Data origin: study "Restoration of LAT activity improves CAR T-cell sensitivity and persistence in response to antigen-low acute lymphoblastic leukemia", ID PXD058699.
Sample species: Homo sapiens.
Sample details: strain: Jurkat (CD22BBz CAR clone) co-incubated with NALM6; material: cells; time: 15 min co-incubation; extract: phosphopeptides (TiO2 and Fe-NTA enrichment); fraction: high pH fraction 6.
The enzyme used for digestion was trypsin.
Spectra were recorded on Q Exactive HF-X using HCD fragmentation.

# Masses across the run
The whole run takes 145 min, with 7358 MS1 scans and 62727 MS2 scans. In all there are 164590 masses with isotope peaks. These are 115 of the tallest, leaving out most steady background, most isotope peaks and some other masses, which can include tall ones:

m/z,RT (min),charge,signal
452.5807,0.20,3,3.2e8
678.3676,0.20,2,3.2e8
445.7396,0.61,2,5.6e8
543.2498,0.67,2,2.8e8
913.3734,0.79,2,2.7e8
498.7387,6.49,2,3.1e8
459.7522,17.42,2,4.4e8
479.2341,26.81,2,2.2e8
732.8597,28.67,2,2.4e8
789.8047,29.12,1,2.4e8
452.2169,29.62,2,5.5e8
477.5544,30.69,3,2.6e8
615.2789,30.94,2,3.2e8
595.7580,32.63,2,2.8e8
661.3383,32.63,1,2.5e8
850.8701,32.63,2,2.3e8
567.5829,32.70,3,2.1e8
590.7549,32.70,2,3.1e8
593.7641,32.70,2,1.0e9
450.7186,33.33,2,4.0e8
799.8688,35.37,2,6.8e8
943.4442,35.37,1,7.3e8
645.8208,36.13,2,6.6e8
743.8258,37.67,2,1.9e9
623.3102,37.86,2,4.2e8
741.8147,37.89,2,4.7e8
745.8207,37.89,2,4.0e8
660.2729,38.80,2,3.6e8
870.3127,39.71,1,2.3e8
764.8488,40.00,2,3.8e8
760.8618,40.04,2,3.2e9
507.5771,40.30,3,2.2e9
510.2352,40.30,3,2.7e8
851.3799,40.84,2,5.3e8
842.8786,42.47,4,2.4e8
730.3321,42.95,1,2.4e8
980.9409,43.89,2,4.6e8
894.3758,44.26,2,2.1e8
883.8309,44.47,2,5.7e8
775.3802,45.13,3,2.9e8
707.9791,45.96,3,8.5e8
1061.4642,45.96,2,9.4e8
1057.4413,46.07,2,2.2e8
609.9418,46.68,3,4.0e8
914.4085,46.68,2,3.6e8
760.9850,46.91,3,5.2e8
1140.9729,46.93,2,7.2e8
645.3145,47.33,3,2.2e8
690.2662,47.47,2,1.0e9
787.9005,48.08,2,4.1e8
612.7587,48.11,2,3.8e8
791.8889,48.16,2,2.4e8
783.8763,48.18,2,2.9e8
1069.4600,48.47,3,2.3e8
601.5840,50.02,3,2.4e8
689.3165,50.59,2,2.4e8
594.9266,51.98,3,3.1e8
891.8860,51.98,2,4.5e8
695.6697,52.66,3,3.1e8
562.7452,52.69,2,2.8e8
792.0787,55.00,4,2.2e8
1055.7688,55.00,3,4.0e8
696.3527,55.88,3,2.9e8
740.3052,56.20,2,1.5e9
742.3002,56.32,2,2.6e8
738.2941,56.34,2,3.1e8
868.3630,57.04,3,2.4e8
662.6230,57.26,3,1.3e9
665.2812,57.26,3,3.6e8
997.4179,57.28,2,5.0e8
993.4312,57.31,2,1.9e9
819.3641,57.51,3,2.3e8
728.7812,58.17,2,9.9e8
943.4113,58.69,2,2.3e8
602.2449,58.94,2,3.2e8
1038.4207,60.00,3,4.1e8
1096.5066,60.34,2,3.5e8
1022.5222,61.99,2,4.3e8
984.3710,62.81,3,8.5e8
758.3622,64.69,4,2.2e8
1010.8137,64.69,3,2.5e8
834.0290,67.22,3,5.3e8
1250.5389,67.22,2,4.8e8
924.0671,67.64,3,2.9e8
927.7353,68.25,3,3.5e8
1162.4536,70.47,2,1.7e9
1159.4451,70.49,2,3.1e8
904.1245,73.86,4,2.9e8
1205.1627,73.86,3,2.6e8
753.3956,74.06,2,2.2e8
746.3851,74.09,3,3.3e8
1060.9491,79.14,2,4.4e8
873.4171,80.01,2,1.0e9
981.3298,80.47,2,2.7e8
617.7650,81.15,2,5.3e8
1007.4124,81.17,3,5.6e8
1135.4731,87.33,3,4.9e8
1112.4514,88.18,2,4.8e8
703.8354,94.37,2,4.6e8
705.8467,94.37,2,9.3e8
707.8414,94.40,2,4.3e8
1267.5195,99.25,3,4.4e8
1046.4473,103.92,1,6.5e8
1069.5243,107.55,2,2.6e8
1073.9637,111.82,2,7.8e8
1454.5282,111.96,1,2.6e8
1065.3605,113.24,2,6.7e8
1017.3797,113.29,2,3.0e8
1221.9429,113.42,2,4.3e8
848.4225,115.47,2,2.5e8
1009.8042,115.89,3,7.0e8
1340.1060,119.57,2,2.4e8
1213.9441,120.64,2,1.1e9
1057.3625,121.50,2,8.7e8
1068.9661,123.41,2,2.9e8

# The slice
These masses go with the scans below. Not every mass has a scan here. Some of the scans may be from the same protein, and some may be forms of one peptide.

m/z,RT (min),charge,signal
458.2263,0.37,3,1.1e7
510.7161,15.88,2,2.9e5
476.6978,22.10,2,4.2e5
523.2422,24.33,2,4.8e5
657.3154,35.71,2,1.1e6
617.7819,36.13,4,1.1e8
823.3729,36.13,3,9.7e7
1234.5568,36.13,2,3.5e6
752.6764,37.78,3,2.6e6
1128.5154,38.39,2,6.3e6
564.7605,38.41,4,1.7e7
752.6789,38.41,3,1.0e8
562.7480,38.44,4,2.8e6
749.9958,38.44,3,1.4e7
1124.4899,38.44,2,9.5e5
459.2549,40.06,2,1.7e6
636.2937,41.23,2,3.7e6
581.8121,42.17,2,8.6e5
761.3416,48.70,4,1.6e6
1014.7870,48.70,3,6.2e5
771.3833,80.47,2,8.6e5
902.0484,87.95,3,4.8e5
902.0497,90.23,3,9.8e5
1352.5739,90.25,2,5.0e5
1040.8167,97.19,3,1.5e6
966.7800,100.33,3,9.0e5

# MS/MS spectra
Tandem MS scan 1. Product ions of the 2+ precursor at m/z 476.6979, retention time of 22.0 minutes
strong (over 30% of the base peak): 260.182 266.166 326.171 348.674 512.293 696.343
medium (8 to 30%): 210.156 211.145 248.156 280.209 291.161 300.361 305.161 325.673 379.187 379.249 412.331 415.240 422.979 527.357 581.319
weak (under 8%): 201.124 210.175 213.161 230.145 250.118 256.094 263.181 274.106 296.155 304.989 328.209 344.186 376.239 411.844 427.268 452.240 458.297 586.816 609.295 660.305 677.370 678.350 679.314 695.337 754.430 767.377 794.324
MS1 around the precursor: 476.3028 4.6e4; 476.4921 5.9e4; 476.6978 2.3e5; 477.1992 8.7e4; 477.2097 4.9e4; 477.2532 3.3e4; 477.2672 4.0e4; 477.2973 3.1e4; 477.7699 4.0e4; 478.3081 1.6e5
First choice: SADS[Phospho]PSFR[Label:13C(6)]
How sure: 0.99
Marked peaks: b3-H2O at 256.094 | b3 at 274.106 | y5-H3PO4++ at 291.161 | y2 at 328.209 | y6-H3PO4++ at 348.674 | y3 at 415.240 | y4 at 512.293 | y5-H3PO4 at 581.319 | y6-H3PO4 at 696.343 | y7-H3PO4 at 767.377 | y6 at 794.324

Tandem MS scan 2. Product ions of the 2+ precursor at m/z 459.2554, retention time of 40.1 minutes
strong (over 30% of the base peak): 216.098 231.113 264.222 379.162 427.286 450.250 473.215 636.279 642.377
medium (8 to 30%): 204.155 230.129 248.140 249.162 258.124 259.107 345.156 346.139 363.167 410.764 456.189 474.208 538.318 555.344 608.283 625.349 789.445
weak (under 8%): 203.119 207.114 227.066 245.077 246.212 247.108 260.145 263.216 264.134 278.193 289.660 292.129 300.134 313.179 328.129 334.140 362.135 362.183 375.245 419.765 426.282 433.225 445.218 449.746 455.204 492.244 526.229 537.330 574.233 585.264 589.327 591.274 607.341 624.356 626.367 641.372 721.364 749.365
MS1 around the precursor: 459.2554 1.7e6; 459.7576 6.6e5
First choice: QFSQYIK[Label:2H(4)]
How sure: 0.99
Marked peaks: int(SQ) at 216.098 | y2-H2O at 246.212 | a2 at 248.140 | b2-H2O at 258.124 | b2-NH3 at 259.107 | int(QY-CO) at 264.134 | y2 at 264.222 | int(QY) at 292.129 | y5-NH3++ at 313.179 | b3-H2O at 345.156 | b3-NH3 at 346.139 | b3 at 363.167 | int(SQY) at 379.162 | y3 at 427.286 | p-H2O++ at 450.250 | b4-H2O at 473.215 | int(SQYI) at 492.244 | int(FSQY) at 526.229 | y4-NH3 at 538.318 | y4 at 555.344 | y5-NH3 at 625.349 | b5-H2O at 636.279 | y5 at 642.377 | b6-H2O at 749.365 | y6 at 789.445

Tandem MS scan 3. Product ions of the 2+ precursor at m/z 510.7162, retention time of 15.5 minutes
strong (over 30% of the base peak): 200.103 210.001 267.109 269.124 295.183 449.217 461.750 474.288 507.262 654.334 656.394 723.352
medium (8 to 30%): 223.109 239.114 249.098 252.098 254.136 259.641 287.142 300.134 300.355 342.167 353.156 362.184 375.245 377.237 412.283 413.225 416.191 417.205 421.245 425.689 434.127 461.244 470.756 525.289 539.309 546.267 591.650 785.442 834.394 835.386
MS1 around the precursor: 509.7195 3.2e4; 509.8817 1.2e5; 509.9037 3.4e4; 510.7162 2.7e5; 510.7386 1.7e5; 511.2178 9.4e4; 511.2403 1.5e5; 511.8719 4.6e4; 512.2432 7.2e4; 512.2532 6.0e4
First choice: AQS[Phospho]FPDNR[Label:13C(6)]
How sure: 0.99
Marked peaks: b2 at 200.103 | y4++ at 254.136 | b3-H3PO4 at 269.124 | y2 at 295.183 | y6-H3PO4++ at 362.184 | b4-H3PO4 at 416.191 | y4 at 507.262 | y5 at 654.334 | y6-H3PO4 at 723.352

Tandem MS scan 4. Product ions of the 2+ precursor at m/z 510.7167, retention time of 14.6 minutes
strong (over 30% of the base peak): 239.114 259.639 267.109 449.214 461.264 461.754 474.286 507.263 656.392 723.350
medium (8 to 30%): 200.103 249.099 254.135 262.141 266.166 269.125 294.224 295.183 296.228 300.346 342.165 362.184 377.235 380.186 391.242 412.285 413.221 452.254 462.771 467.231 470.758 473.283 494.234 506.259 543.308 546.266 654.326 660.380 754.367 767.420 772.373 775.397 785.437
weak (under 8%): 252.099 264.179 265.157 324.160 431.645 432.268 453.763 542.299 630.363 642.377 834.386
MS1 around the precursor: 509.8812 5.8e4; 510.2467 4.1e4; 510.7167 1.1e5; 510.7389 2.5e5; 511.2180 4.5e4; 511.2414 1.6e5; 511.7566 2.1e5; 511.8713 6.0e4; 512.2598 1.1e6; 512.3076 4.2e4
The same precursor as scan 3. Shared peaks include scan 3's b2, y2, y4, y4++ and y5.
First choice: AQS[Phospho]FPDNR[Label:13C(6)]
How sure: 0.99
Marked peaks: b2 at 200.103 | y4++ at 254.135 | b3-H3PO4 at 269.125 | y2 at 295.183 | y6-H3PO4++ at 362.184 | y4 at 507.263 | y5 at 654.326 | y6-H3PO4 at 723.350

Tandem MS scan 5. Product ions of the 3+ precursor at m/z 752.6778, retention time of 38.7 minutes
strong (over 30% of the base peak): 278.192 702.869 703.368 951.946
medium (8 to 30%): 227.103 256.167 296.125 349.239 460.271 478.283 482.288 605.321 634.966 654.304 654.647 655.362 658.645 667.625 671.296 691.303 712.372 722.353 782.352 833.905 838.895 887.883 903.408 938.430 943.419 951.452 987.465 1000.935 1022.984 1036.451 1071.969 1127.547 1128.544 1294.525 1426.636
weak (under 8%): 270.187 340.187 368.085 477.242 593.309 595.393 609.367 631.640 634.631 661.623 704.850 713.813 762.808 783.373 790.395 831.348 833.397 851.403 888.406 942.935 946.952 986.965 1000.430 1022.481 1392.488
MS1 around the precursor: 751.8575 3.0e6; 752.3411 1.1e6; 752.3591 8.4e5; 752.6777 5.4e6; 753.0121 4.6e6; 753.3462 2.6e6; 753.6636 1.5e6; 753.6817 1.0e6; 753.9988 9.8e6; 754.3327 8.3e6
First choice: IAAPELHK[Label:2H(4)]GDS[Phospho]DSEEDEPTK[Label:2H(4)]
How sure: 0.95
Marked peaks: b3 at 256.167 | int(PEL) at 340.187 | y3 at 349.239 | y4-H2O at 460.271 | y4 at 478.283 | y5 at 593.309 | int(PELHK[Label:2H(4)]) at 609.367 | y17+++ at 667.625 | y18+++ at 691.303 | y6 at 722.353 | y13++ at 762.808 | y14-H3PO4++ at 782.352 | b15-H3PO4++ at 783.373 | y14++ at 831.348 | y7-H2O at 833.397 | y15-H3PO4++ at 838.895 | y7 at 851.403 | y15++ at 887.883 | y16-H3PO4++ at 903.408 | y8 at 938.430 | y17-H3PO4++ at 951.946 | y18-H3PO4++ at 987.465 | y17++ at 1000.935 | y19-H3PO4++ at 1022.984 | y18++ at 1036.451 | y19++ at 1071.969 | y12-H3PO4 at 1294.525 | y12 at 1392.488 | y13-H3PO4 at 1426.636

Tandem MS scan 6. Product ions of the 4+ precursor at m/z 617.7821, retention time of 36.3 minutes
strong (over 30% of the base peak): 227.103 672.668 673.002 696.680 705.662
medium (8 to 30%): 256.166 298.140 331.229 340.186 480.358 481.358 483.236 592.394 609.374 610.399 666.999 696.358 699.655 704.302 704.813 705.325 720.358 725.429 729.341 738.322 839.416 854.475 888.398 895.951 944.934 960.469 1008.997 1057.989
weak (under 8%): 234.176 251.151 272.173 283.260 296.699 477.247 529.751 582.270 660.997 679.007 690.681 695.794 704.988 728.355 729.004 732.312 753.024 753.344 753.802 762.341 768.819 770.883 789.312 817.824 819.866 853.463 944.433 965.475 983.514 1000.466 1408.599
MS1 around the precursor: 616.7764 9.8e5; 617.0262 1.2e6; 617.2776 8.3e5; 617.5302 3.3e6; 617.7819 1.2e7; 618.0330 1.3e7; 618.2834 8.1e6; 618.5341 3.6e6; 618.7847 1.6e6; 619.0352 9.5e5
First choice: IAAPELHK[Label:2H(4)]GDS[Phospho]DS[Phospho]EEDEPTK[Label:2H(4)]K[Label:2H(4)]
How sure: 0.99
Marked peaks: b3 at 256.166 | y2 at 283.260 | y5-H2O++ at 296.699 | int(APE) at 298.140 | int(PTK[Label:2H(4)]) at 331.229 | int(PEL) at 340.186 | int(PELH) at 477.247 | y4 at 481.358 | y5-H2O at 592.394 | y5 at 610.399 | y6 at 725.429 | y18+++ at 738.322 | y13-H3PO4++ at 753.802 | y14-H3PO4++ at 819.866 | y7 at 854.475 | y15-H3PO4++ at 888.398 | y16-H3PO4++ at 944.934 | y8 at 983.514 | y18-H3PO4++ at 1057.989

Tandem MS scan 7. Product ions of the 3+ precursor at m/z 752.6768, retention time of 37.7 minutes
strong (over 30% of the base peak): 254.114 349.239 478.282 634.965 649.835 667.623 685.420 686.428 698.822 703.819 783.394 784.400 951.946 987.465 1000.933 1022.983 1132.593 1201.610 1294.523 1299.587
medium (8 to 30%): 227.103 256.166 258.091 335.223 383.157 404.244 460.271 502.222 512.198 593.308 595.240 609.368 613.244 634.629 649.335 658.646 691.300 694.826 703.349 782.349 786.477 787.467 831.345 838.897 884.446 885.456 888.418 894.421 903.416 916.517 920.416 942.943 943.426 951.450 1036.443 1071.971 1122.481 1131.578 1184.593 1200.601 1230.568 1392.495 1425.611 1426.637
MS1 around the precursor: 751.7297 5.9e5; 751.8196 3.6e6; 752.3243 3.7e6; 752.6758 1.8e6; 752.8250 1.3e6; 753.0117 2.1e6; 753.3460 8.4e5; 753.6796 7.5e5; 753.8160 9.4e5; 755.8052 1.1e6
Same precursor as scan 5. A modification may sit on another residue here, which would move the fragments between the two sites. Recurring here: scan 5's y5, y12, y14++, y17++, y17+++, y18++, y18+++ and y19++.
First choice: IAAPELHK[Label:2H(4)]GDSDS[Phospho]EEDEPTK[Label:2H(4)]
How sure: 0.90
Close rivals: IAAPELHK[Label:2H(4)]GDS[Phospho]DSEEDEPTK[Label:2H(4)] (0.10)
Marked peaks under the best match: b3 at 256.166 | y3 at 349.239 | y4-H2O at 460.271 | y4 at 478.282 | y5 at 593.308 | int(PELHK[Label:2H(4)]) at 609.368 | y17+++ at 667.623 | y18+++ at 691.300 | y14-H3PO4++ at 782.349 | y14++ at 831.345 | y15-H3PO4++ at 838.897 | y16-H3PO4++ at 903.416 | y8-H3PO4 at 920.416 | y17-H3PO4++ at 951.946 | y18-H3PO4++ at 987.465 | y17++ at 1000.933 | y19-H3PO4++ at 1022.983 | y18++ at 1036.443 | y19++ at 1071.971 | y10-H3PO4 at 1122.481 | y12-H3PO4 at 1294.523 | y12 at 1392.495 | y13-H3PO4 at 1426.637

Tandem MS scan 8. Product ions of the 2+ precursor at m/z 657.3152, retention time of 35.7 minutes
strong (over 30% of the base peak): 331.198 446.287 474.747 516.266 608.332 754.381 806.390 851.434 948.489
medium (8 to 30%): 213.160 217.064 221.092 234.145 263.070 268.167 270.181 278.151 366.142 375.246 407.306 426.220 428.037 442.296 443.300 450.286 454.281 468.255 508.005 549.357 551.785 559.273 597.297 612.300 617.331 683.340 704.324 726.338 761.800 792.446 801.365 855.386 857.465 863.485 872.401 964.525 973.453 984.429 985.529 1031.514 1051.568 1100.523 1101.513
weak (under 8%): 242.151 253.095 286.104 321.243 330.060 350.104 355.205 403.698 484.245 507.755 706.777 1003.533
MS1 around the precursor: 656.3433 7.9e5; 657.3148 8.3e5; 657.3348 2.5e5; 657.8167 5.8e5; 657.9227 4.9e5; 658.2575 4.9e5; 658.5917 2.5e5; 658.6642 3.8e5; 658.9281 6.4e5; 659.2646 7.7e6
First choice: M[Oxidation]DSTANEVEAVK[Label:2H(4)]
How sure: 0.90
Marked peaks: b2 at 263.070 | b3-CH4SO at 286.104 | y3 at 321.243 | b3 at 350.104 | y4 at 450.286 | y5 at 549.357 | y7 at 792.446 | y8 at 863.485 | y9 at 964.525 | y10 at 1051.568

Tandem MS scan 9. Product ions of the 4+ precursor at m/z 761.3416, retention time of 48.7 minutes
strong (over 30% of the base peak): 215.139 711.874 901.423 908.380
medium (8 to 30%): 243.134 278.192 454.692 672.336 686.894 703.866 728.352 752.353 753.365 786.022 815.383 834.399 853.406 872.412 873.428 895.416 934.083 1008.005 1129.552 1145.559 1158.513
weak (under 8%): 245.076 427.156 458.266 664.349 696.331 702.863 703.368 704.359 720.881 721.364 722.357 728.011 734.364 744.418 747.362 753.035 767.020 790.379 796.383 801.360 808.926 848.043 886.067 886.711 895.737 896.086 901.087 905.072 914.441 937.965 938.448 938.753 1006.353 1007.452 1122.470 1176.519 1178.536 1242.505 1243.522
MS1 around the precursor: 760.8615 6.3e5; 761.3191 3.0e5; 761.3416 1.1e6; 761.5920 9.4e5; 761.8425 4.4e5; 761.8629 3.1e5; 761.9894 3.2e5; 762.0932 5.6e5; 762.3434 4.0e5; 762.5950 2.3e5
First choice: LESGGGGEGGEGT[Phospho]EEEDGAER[Label:13C(6)]EAALER[Label:13C(6)]PR[Label:13C(6)]
How sure: 0.90
Marked peaks: a2 at 215.139 | b2 at 243.134 | y2 at 278.192 | y12+++ at 458.266 | y12++ at 686.894 | y13++ at 744.418 | y20+++ at 767.020 | y21+++ at 786.022 | y14++ at 808.926 | y23+++ at 848.043 | y25+++ at 886.067 | y26+++ at 905.072 | y27+++ at 934.083 | y16++ at 937.965 | y18-H3PO4++ at 1008.005 | y21-H3PO4++ at 1129.552 | y21++ at 1178.536

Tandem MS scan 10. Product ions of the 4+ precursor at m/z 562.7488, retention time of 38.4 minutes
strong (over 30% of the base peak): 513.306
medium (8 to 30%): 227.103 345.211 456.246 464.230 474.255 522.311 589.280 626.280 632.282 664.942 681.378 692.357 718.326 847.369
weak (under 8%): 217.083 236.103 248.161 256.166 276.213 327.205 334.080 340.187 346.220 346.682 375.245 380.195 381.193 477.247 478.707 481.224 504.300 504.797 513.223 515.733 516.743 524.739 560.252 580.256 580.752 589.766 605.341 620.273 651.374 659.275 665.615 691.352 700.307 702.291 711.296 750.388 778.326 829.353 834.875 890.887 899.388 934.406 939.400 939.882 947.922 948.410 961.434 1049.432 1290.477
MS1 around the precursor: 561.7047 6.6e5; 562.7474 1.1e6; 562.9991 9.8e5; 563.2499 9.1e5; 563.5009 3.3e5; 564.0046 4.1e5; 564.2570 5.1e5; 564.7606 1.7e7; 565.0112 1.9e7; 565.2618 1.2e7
First choice: IAAPELHKGDS[Phospho]DSEEDEPTK
How sure: 0.95
Marked peaks: y2 at 248.161 | b3 at 256.166 | y3-H2O at 327.205 | int(PEL) at 340.187 | y3 at 345.211 | int(ELH) at 380.195 | y4-H2O at 456.246 | y4 at 474.255 | int(PELH) at 477.247 | y5 at 589.280 | int(PELHK) at 605.341 | y17+++ at 664.942 | y6-H2O at 700.307 | y6 at 718.326 | y14-H3PO4++ at 778.326 | y7-H2O at 829.353 | y15-H3PO4++ at 834.875 | y7 at 847.369 | y16-H3PO4++ at 899.388 | y8 at 934.406 | y16-NH3++ at 939.882 | y17-H3PO4++ at 947.922 | y9 at 1049.432

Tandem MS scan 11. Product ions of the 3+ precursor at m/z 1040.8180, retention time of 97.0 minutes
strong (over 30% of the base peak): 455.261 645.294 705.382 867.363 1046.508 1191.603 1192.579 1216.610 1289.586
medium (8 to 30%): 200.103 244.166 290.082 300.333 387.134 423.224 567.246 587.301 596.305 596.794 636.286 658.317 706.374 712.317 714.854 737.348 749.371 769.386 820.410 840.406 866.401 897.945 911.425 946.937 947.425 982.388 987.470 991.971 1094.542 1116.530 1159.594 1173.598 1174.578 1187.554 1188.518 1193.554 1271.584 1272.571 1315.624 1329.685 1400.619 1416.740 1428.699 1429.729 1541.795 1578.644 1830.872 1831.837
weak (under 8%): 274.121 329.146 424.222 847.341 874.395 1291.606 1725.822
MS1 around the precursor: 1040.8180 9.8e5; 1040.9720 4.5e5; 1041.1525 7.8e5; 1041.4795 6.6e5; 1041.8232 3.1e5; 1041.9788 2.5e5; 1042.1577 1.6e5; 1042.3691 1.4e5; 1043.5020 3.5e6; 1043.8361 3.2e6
First choice: FEKPENEIEAQLIC[Carbamidomethyl]EPPIN[Deamidated]GSST[Phospho]PNPK with an M+1 precursor
How sure: 0.90
Marked peaks: int(AQ) at 200.103 | y2 at 244.166 | int(IC[Carbamidomethyl]) at 274.121 | int(C[Carbamidomethyl]E) at 290.082 | int(EAQ) at 329.146 | int(C[Carbamidomethyl]EP) at 387.134 | int(PPIN[Deamidated]) at 423.224 | y4 at 455.261 | y12-H3PO4++ at 596.305 | y5 at 636.286 | y12++ at 645.294 | b11++ at 658.317 | int(PENEIE) at 712.317 | b12++ at 714.854 | y8-H3PO4 at 769.386 | y8 at 867.363 | b7 at 874.395 | y9 at 982.388 | b8 at 987.470 | y11-H3PO4 at 1094.542 | b9 at 1116.530 | b10 at 1187.554 | y12-H3PO4 at 1191.603 | y12-H2O at 1271.584 | y12-NH3 at 1272.571 | y12 at 1289.586 | b11 at 1315.624 | y13-H2O at 1400.619 | b12 at 1428.699 | b13 at 1541.795 | y14 at 1578.644 | b15 at 1830.872

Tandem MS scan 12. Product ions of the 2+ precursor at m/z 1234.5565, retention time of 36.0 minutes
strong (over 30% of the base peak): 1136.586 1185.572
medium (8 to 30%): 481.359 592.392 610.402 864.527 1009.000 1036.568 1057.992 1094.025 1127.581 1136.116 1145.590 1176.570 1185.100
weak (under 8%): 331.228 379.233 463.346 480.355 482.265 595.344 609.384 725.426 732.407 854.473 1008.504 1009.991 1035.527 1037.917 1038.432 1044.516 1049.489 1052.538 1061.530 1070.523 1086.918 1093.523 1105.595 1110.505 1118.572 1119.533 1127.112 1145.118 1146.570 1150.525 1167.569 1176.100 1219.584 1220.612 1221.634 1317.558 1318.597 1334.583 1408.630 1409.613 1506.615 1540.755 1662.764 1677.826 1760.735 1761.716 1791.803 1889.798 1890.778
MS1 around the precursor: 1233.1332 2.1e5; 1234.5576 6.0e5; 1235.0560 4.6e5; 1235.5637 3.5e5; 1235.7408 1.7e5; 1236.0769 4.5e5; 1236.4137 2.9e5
Same neutral mass as scan 6, in a different charge state and at about the same time. Recurring here: that scan's y4, y5, y6 and y7.
First choice: IAAPELHK[Label:2H(4)]GDS[Phospho]DS[Phospho]EEDEPTK[Label:2H(4)]K[Label:2H(4)]
How sure: 0.99
Marked peaks: int(PTK[Label:2H(4)]) at 331.228 | y4-H2O at 463.346 | y4 at 481.359 | b5 at 482.265 | y5-H2O at 592.392 | b6 at 595.344 | y5 at 610.402 | y6 at 725.426 | b7 at 732.407 | y7 at 854.473 | b8 at 864.527 | b10 at 1036.568 | y9-H3PO4 at 1052.538 | y18-H3PO4++ at 1057.992 | y19-H3PO4++ at 1093.523 | y19-H3PO4++ M+1 at 1094.025 | b11-H3PO4 at 1105.595 | b20-H3PO4++ at 1110.505 | y9 at 1150.525 | y10-H3PO4 at 1167.569 | p-H3PO4++ at 1185.572 | b12-H3PO4 at 1220.612 | b12 at 1318.597 | y13-H3PO4 at 1506.615 | b16-H3PO4 at 1760.735 | b17-H3PO4 at 1889.798

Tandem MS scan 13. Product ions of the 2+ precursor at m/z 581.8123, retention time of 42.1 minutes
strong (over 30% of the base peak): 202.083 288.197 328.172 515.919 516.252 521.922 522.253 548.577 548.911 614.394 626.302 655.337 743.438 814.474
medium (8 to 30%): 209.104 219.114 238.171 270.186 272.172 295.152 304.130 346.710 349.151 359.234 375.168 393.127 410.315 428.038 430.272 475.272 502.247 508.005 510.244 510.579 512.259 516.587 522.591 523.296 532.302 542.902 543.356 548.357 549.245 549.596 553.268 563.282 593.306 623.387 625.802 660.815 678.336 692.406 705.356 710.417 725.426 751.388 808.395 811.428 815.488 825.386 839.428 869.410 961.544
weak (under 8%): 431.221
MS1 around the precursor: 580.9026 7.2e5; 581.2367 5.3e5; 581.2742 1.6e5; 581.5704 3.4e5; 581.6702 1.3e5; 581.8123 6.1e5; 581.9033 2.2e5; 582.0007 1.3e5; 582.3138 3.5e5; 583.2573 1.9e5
First choice: SNFAEALAAHK[Label:2H(4)]
How sure: 0.99
Marked peaks: b2 at 202.083 | y2-H2O at 270.186 | y2 at 288.197 | b3 at 349.151 | y3 at 359.234 | y4 at 430.272 | y5 at 543.356 | y6 at 614.394 | y7-H2O at 725.426 | y7 at 743.438 | y8 at 814.474 | y9 at 961.544

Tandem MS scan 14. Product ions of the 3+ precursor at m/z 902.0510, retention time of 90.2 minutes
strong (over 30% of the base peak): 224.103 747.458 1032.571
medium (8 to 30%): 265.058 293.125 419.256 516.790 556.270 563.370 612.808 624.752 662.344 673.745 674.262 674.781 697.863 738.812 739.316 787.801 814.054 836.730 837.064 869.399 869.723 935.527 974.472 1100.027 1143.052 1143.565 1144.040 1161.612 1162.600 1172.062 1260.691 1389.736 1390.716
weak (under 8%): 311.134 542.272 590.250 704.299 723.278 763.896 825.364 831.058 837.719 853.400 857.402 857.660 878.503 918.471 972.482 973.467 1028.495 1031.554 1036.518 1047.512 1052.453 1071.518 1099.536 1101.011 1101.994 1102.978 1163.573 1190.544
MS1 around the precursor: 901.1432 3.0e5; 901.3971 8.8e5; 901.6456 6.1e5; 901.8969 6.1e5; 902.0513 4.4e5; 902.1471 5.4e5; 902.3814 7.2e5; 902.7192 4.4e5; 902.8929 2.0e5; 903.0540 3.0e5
First choice: S[Phospho]PGSGS[Phospho]QSSGWHEVEPGMPSPTTLK[Label:2H(4)]
How sure: 0.90
Marked peaks: b3-H3PO4 at 224.103 | b2 at 265.058 | b4-H3PO4 at 311.134 | y10++ at 516.790 | y5 at 563.370 | b13-H3PO4++ at 673.745 | b14-H3PO4++ at 723.278 | y7 at 747.458 | y14++ at 763.896 | b15-H3PO4++ at 787.801 | p-H3PO4+++ at 869.399 | y8 at 878.503 | y9 at 935.527 | y18++ at 972.482 | y10 at 1032.571 | y19++ at 1036.518 | y21-H3PO4++ at 1099.536 | y22-H3PO4++ at 1143.052 | y11 at 1161.612 | y12 at 1260.691 | y13 at 1389.736

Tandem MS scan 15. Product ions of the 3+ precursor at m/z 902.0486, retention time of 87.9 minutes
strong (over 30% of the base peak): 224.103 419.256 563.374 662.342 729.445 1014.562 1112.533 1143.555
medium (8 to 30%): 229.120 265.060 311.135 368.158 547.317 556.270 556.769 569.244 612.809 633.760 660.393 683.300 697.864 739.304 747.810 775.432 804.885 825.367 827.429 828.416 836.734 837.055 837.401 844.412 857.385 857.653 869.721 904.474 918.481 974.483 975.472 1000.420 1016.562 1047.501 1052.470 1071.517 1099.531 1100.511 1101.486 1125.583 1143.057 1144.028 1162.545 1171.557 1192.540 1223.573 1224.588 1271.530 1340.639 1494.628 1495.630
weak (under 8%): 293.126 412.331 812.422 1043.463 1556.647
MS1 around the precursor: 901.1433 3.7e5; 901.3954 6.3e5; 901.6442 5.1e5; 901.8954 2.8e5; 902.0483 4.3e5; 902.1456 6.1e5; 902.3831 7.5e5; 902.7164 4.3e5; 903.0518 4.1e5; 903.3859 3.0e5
First choice: S[Phospho]PGSGSQSSGWHEVEPGMPS[Phospho]PTTLK[Label:2H(4)]
How sure: 0.90
Marked peaks: b3-H3PO4 at 224.103 | int(EV) at 229.120 | b2 at 265.060 | b4-H3PO4 at 311.135 | b5-H3PO4 at 368.158 | y10++ at 556.769 | y5 at 563.374 | b12-H3PO4++ at 569.244 | b13-H3PO4++ at 633.760 | b14-H3PO4++ at 683.300 | y7-H3PO4 at 729.445 | b15-H3PO4++ at 747.810 | y7 at 827.429 | b11-H3PO4 at 1000.420 | y10-H3PO4 at 1014.562 | y21-H3PO4++ at 1099.531 | y10 at 1112.533 | y22-H3PO4++ at 1143.057 | y23-H3PO4++ at 1171.557 | y11-H2O at 1223.573 | y12 at 1340.639 | b15-H3PO4 at 1494.628 | b15-H3PO4 M+1 at 1495.630

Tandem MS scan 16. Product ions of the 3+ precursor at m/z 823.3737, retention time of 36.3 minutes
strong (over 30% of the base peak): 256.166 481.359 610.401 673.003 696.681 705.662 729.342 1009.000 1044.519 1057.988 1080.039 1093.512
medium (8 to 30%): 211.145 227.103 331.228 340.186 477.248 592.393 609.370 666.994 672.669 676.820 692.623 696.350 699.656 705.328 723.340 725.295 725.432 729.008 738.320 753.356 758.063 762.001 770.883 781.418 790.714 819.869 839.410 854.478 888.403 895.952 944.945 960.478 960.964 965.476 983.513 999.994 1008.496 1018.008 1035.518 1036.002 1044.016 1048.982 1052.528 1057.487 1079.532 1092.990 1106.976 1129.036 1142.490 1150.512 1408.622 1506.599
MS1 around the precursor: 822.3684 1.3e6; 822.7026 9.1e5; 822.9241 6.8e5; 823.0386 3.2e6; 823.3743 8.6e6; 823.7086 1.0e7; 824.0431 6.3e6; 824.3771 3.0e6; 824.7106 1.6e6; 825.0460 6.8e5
The same neutral mass as scan 6, at another charge and at about the same time. The peaks in common include scan 6's b3, y4, y5, y6, y7, y8 and y18+++.
First choice: IAAPELHK[Label:2H(4)]GDS[Phospho]DS[Phospho]EEDEPTK[Label:2H(4)]K[Label:2H(4)]
How sure: 0.99
Marked peaks: b3 at 256.166 | int(PTK[Label:2H(4)]) at 331.228 | int(PEL) at 340.186 | int(PELH) at 477.248 | y4 at 481.359 | y5-H2O at 592.393 | int(PELHK[Label:2H(4)]) at 609.370 | y5 at 610.401 | y12-H3PO4++ at 725.295 | y6 at 725.432 | y18+++ at 738.320 | y19+++ at 762.001 | p-H3PO4+++ at 790.714 | y14-H3PO4++ at 819.869 | y7 at 854.478 | y15-H3PO4++ at 888.403 | y16-H3PO4++ at 944.945 | y8 at 983.513 | y9-H3PO4 at 1052.528 | y18-H3PO4++ at 1057.988 | y19-H3PO4++ at 1093.512 | y18++ at 1106.976 | y19++ at 1142.490 | y9 at 1150.512 | y13-H3PO4 at 1506.599

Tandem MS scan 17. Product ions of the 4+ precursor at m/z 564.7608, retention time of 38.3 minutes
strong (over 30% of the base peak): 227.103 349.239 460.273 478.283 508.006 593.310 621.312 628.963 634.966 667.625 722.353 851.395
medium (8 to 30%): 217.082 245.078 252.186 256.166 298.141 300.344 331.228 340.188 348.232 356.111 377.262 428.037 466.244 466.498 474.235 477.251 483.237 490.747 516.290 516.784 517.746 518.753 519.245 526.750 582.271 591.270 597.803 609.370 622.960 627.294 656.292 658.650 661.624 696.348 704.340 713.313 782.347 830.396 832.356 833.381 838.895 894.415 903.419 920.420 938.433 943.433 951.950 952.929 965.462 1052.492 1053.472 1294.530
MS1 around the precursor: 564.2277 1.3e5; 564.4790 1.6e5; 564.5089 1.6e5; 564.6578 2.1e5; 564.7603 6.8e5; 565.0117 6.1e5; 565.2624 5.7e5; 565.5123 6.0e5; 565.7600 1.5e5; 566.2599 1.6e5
The same neutral mass as scan 5, in a different charge state and at about the same time. Shared peaks include that scan's b3, y3, y4, y5, y6, y7, y8 and y17+++.
First choice: IAAPELHK[Label:2H(4)]GDS[Phospho]DSEEDEPTK[Label:2H(4)]
How sure: 0.95
Marked peaks: int(SE) at 217.082 | int(PE) at 227.103 | int(ED) at 245.078 | y2 at 252.186 | b3 at 256.166 | int(APE) at 298.141 | y3-H2O at 331.228 | int(PEL) at 340.188 | y3 at 349.239 | y4-H2O at 460.273 | int(PELH) at 477.251 | y4 at 478.283 | y5 at 593.310 | int(PELHK[Label:2H(4)]) at 609.370 | y17+++ at 667.625 | y6-H2O at 704.340 | y6 at 722.353 | y14-H3PO4++ at 782.347 | b15++ at 832.356 | y7-H2O at 833.381 | y15-H3PO4++ at 838.895 | y7 at 851.395 | y16-H3PO4++ at 903.419 | y8-H2O at 920.420 | y8 at 938.433 | y17-H3PO4++ at 951.950 | y12-H3PO4 at 1294.530

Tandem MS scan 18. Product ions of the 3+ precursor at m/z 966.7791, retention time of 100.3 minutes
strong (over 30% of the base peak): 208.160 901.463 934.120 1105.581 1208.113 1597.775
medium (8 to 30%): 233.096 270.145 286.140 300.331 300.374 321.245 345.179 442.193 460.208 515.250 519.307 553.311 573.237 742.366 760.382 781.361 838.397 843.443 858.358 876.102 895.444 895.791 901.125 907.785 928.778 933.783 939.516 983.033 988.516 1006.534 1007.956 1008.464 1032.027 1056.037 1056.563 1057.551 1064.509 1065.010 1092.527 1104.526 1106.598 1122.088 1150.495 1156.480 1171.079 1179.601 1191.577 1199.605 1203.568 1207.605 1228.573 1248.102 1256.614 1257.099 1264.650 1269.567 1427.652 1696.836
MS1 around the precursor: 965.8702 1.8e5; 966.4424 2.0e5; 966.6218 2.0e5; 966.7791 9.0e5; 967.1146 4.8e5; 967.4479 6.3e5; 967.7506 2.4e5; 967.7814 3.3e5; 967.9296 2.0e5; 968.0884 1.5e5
First choice: SSLGDMFSPIR[Label:13C(6)]DDAVVNK[Label:2H(4)]GS[Phospho]DES[Phospho]IGK[Label:2H(4)]
How sure: 0.90
Marked peaks: y2 at 208.160 | b3-H2O at 270.145 | int(LGD) at 286.140 | y3 at 321.245 | b4 at 345.179 | b5-H2O at 442.193 | b5 at 460.208 | y5-H3PO4 at 519.307 | b6-H2O at 573.237 | y8-H3PO4 at 858.358 | p-H3PO4+++ at 934.120 | y18-H3PO4++ at 988.516 | y19-H3PO4++ at 1032.027 | b21-H3PO4++ at 1092.527 | y10-H3PO4 at 1104.526 | y21-H3PO4++ at 1171.079 | b11-H2O at 1179.601 | y23-H3PO4++ at 1257.099 | b13 at 1427.652 | b15 at 1597.775 | b16 at 1696.836

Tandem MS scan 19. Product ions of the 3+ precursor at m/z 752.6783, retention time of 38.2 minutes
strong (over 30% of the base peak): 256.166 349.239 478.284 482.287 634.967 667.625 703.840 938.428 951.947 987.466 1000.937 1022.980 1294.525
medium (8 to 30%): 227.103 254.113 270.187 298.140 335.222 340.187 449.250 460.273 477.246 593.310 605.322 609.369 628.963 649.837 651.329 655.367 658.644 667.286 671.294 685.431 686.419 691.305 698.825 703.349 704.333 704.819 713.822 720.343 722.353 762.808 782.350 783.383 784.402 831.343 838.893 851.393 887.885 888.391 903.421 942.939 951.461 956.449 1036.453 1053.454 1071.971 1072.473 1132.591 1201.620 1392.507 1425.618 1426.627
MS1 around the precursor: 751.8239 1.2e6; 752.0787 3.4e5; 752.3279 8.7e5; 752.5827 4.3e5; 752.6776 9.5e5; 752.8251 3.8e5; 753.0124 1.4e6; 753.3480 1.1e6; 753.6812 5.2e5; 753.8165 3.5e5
The same neutral mass as scan 17, at another charge and at about the same time. The peaks in common include scan 17's b3, y3, y4, y5, y6, y7, y8 and y17+++.
First choice: IAAPELHK[Label:2H(4)]GDS[Phospho]DSEEDEPTK[Label:2H(4)]
How sure: 0.99
Marked peaks: int(PE) at 227.103 | b3 at 256.166 | int(HK[Label:2H(4)]) at 270.187 | int(APE) at 298.140 | int(PEL) at 340.187 | y3 at 349.239 | y4-H2O at 460.273 | int(PELH) at 477.246 | y4 at 478.284 | y5 at 593.310 | int(PELHK[Label:2H(4)]) at 609.369 | y17+++ at 667.625 | y18+++ at 691.305 | y13-H3PO4++ at 713.822 | y6 at 722.353 | y13++ at 762.808 | y14-H3PO4++ at 782.350 | y14++ at 831.343 | y15-H3PO4++ at 838.893 | y7 at 851.393 | y15++ at 887.885 | y15++ M+1 at 888.391 | y16-H3PO4++ at 903.421 | y8 at 938.428 | y17-H3PO4++ at 951.947 | y18-H3PO4++ at 987.466 | y17++ at 1000.937 | y19-H3PO4++ at 1022.980 | y18++ at 1036.453 | y9 at 1053.454 | y19++ at 1071.971 | y19++ M+1 at 1072.473 | y12-H3PO4 at 1294.525 | y12 at 1392.507

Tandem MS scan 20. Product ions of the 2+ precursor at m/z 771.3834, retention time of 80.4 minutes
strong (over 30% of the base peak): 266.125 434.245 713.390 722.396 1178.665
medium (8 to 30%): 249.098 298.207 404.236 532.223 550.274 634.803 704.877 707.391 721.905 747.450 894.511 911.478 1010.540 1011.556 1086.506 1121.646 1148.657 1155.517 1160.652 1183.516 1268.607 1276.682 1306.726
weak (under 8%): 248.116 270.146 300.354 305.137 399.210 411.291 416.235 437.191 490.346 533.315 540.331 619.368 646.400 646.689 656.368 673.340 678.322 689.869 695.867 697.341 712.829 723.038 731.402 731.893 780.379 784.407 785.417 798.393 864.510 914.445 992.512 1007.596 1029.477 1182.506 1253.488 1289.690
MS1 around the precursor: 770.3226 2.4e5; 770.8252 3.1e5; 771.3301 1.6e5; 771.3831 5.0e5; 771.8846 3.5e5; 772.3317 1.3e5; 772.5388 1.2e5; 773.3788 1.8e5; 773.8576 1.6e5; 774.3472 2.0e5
First choice: HQGNLFTLVPSS[Phospho]R[Label:13C(6)]
How sure: 0.55
Close rivals: HQGNLFTLVPS[Phospho]SR[Label:13C(6)] (0.40)
Marked peaks under the best match: b2-H2O at 248.116 | b2-NH3 at 249.098 | b2 at 266.125 | b3-H2O at 305.137 | y4-H3PO4 at 434.245 | b4 at 437.191 | y4 at 532.223 | y5-H3PO4 at 533.315 | b5 at 550.274 | y6-H3PO4 at 646.400 | b6 at 697.341 | p-H3PO4++ at 722.396 | y7-H3PO4 at 747.450 | b7-H2O at 780.379 | b7 at 798.393 | y8-H3PO4 at 894.511 | b8 at 911.478 | y9-H3PO4 at 1007.596 | b9 at 1010.540 | y10-H3PO4 at 1121.646 | y11-H3PO4 at 1178.665 | y12-H3PO4 at 1306.726

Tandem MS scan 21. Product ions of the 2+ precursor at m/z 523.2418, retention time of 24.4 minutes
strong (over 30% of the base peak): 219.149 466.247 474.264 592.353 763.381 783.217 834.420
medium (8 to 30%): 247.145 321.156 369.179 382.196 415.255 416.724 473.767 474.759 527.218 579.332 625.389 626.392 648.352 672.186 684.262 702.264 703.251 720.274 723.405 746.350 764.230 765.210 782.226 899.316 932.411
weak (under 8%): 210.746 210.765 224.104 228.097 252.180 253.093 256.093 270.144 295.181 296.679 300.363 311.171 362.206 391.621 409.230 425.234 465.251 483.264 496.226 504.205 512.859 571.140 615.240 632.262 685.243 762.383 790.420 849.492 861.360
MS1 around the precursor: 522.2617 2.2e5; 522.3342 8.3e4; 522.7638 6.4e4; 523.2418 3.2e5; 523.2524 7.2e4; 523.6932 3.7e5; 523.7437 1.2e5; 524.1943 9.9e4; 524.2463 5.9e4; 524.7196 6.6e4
First choice: IADS[Phospho]IGNNR[Label:13C(6)]
How sure: 0.99
Marked peaks: y2 at 295.181 | b4-H3PO4 at 369.179 | y7-H3PO4++ at 382.196 | y3 at 409.230 | y4 at 466.247 | y5 at 579.332 | y6-H3PO4 at 648.352 | y7-H3PO4 at 763.381 | y8-H3PO4 at 834.420 | y7 at 861.360 | y8 at 932.411

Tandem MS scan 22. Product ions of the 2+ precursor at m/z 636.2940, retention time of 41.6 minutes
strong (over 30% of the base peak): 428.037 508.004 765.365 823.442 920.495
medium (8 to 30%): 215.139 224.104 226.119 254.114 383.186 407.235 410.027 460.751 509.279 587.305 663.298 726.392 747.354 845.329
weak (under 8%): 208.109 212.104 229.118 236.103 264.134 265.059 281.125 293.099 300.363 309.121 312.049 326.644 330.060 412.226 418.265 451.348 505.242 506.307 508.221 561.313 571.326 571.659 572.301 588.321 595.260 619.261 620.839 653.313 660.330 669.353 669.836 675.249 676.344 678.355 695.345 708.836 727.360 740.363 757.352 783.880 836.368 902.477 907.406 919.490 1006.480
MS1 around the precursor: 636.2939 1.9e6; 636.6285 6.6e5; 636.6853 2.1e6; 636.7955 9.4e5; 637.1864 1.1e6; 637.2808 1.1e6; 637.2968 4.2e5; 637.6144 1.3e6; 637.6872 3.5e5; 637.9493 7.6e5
First choice: SS[Phospho]PPPGYVPER[Label:13C(6)]
How sure: 0.65
Close rivals: S[Phospho]SPPPGYVPER[Label:13C(6)] (0.30)
Marked peaks under the best match: b3-H3PO4 at 254.114 | y3 at 407.235 | y7++ at 412.226 | y8++ at 460.751 | b6-H3PO4 at 505.242 | y4 at 506.307 | y9++ at 509.279 | p-H3PO4++ at 587.305 | y6 at 726.392 | y7 at 823.442 | y8-H2O at 902.477 | y8 at 920.495

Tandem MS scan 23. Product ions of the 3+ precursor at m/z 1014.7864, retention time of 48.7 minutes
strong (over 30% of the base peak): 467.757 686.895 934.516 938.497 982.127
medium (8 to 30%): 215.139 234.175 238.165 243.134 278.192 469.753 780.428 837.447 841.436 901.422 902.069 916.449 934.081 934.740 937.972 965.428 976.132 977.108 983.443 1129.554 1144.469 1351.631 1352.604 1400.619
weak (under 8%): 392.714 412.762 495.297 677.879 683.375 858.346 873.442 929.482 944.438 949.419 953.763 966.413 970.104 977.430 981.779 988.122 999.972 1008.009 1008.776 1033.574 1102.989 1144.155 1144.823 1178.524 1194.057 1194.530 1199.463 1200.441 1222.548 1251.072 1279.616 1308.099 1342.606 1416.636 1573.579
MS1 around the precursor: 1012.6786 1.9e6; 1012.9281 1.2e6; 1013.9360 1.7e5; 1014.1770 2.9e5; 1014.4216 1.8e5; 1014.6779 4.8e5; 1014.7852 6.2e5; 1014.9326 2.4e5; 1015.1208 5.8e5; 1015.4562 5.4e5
The same neutral mass as scan 9, at another charge and at about the same time. Shared peaks include that scan's b2, y2, y12++, y16++, y21++ and y27+++.
First choice: LESGGGGEGGEGT[Phospho]EEEDGAER[Label:13C(6)]EAALER[Label:13C(6)]PR[Label:13C(6)]
How sure: 0.90
Marked peaks: a2 at 215.139 | b2 at 243.134 | y2 at 278.192 | y7++ at 412.762 | y12++ at 686.895 | y15++ at 873.442 | y27+++ at 934.081 | y16++ at 937.972 | p-H3PO4+++ at 982.127 | y18-H3PO4++ at 1008.009 | p-H2O+++ at 1008.776 | y21-H3PO4++ at 1129.554 | y21++ at 1178.524 | y22-H3PO4++ at 1194.057 | y24-H3PO4++ at 1251.072 | y26-H3PO4++ at 1308.099 | y27-H3PO4++ at 1351.631 | y27++ at 1400.619

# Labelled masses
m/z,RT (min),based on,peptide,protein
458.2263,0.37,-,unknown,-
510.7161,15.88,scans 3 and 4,AQS[Phospho]FPDNR[Label:13C(6)],MAP3K3
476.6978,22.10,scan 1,SADS[Phospho]PSFR[Label:13C(6)],MAP3K3
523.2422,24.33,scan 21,IADS[Phospho]IGNNR[Label:13C(6)],NEDD1
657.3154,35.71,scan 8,M[Oxidation]DSTANEVEAVK[Label:2H(4)],P4HB
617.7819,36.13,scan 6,IAAPELHK[Label:2H(4)]GDS[Phospho]DS[Phospho]EEDEPTK[Label:2H(4)]K[Label:2H(4)],PRCC
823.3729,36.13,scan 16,IAAPELHK[Label:2H(4)]GDS[Phospho]DS[Phospho]EEDEPTK[Label:2H(4)]K[Label:2H(4)],PRCC
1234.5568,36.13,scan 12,IAAPELHK[Label:2H(4)]GDS[Phospho]DS[Phospho]EEDEPTK[Label:2H(4)]K[Label:2H(4)],PRCC
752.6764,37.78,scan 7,IAAPELHK[Label:2H(4)]GDSDS[Phospho]EEDEPTK[Label:2H(4)] (site uncertain),PRCC
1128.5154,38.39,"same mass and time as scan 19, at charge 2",IAAPELHK[Label:2H(4)]GDS[Phospho]DSEEDEPTK[Label:2H(4)],PRCC
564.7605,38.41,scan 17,IAAPELHK[Label:2H(4)]GDS[Phospho]DSEEDEPTK[Label:2H(4)],PRCC
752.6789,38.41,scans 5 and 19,IAAPELHK[Label:2H(4)]GDS[Phospho]DSEEDEPTK[Label:2H(4)],PRCC
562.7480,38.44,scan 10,IAAPELHKGDS[Phospho]DSEEDEPTK,PRCC
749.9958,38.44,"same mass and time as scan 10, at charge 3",IAAPELHKGDS[Phospho]DSEEDEPTK,PRCC
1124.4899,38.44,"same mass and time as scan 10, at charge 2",IAAPELHKGDS[Phospho]DSEEDEPTK,PRCC
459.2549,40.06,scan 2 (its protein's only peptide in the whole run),QFSQYIK[Label:2H(4)],RPL5 (rests on one peptide)
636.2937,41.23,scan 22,SS[Phospho]PPPGYVPER[Label:13C(6)] (site uncertain),MAP3K3
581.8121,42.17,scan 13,SNFAEALAAHK[Label:2H(4)],P4HB
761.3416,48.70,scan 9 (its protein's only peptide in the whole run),LESGGGGEGGEGT[Phospho]EEEDGAER[Label:13C(6)]EAALER[Label:13C(6)]PR[Label:13C(6)],PRMT6 (rests on one peptide)
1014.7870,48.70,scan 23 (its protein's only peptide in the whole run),LESGGGGEGGEGT[Phospho]EEEDGAER[Label:13C(6)]EAALER[Label:13C(6)]PR[Label:13C(6)],PRMT6 (rests on one peptide)
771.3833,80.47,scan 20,HQGNLFTLVPSS[Phospho]R[Label:13C(6)] (site uncertain),MAP3K3
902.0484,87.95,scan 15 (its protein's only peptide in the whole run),S[Phospho]PGSGSQSSGWHEVEPGMPS[Phospho]PTTLK[Label:2H(4)],NFIA (rests on one peptide)
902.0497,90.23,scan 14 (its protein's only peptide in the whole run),S[Phospho]PGSGS[Phospho]QSSGWHEVEPGMPSPTTLK[Label:2H(4)],NFIA (rests on one peptide)
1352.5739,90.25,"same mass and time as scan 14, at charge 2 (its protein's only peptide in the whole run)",S[Phospho]PGSGS[Phospho]QSSGWHEVEPGMPSPTTLK[Label:2H(4)],NFIA (rests on one peptide)
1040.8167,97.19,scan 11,FEKPENEIEAQLIC[Carbamidomethyl]EPPIN[Deamidated]GSST[Phospho]PNPK with an M+1 precursor,NEDD1
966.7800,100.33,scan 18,SSLGDMFSPIR[Label:13C(6)]DDAVVNK[Label:2H(4)]GS[Phospho]DES[Phospho]IGK[Label:2H(4)],NEDD1

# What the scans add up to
- Scans 1, 3, 4, 20 and 22: 4 peptides of Mitogen-activated protein kinase kinase kinase 3 (MAP3K3, Q99759). These scans cover residues 175-185, 234-241, 248-255 and 301-313 of its 626 residues.
- Scans 5, 6, 7, 10, 12, 16, 17 and 19: 2 peptides of Proline-rich protein PRCC (PRCC, Q92733). These scans cover residues 147-167 of its 491 residues.
- Scans 8 and 13: 2 peptides of Protein disulfide-isomerase (P4HB, P07237). These scans cover residues 32-42 and 425-436 of its 508 residues.
- Scans 11, 18 and 21: 3 peptides of Protein NEDD1 (NEDD1, Q8NHV4). These scans cover residues 404-429, 528-554 and 571-579 of its 660 residues.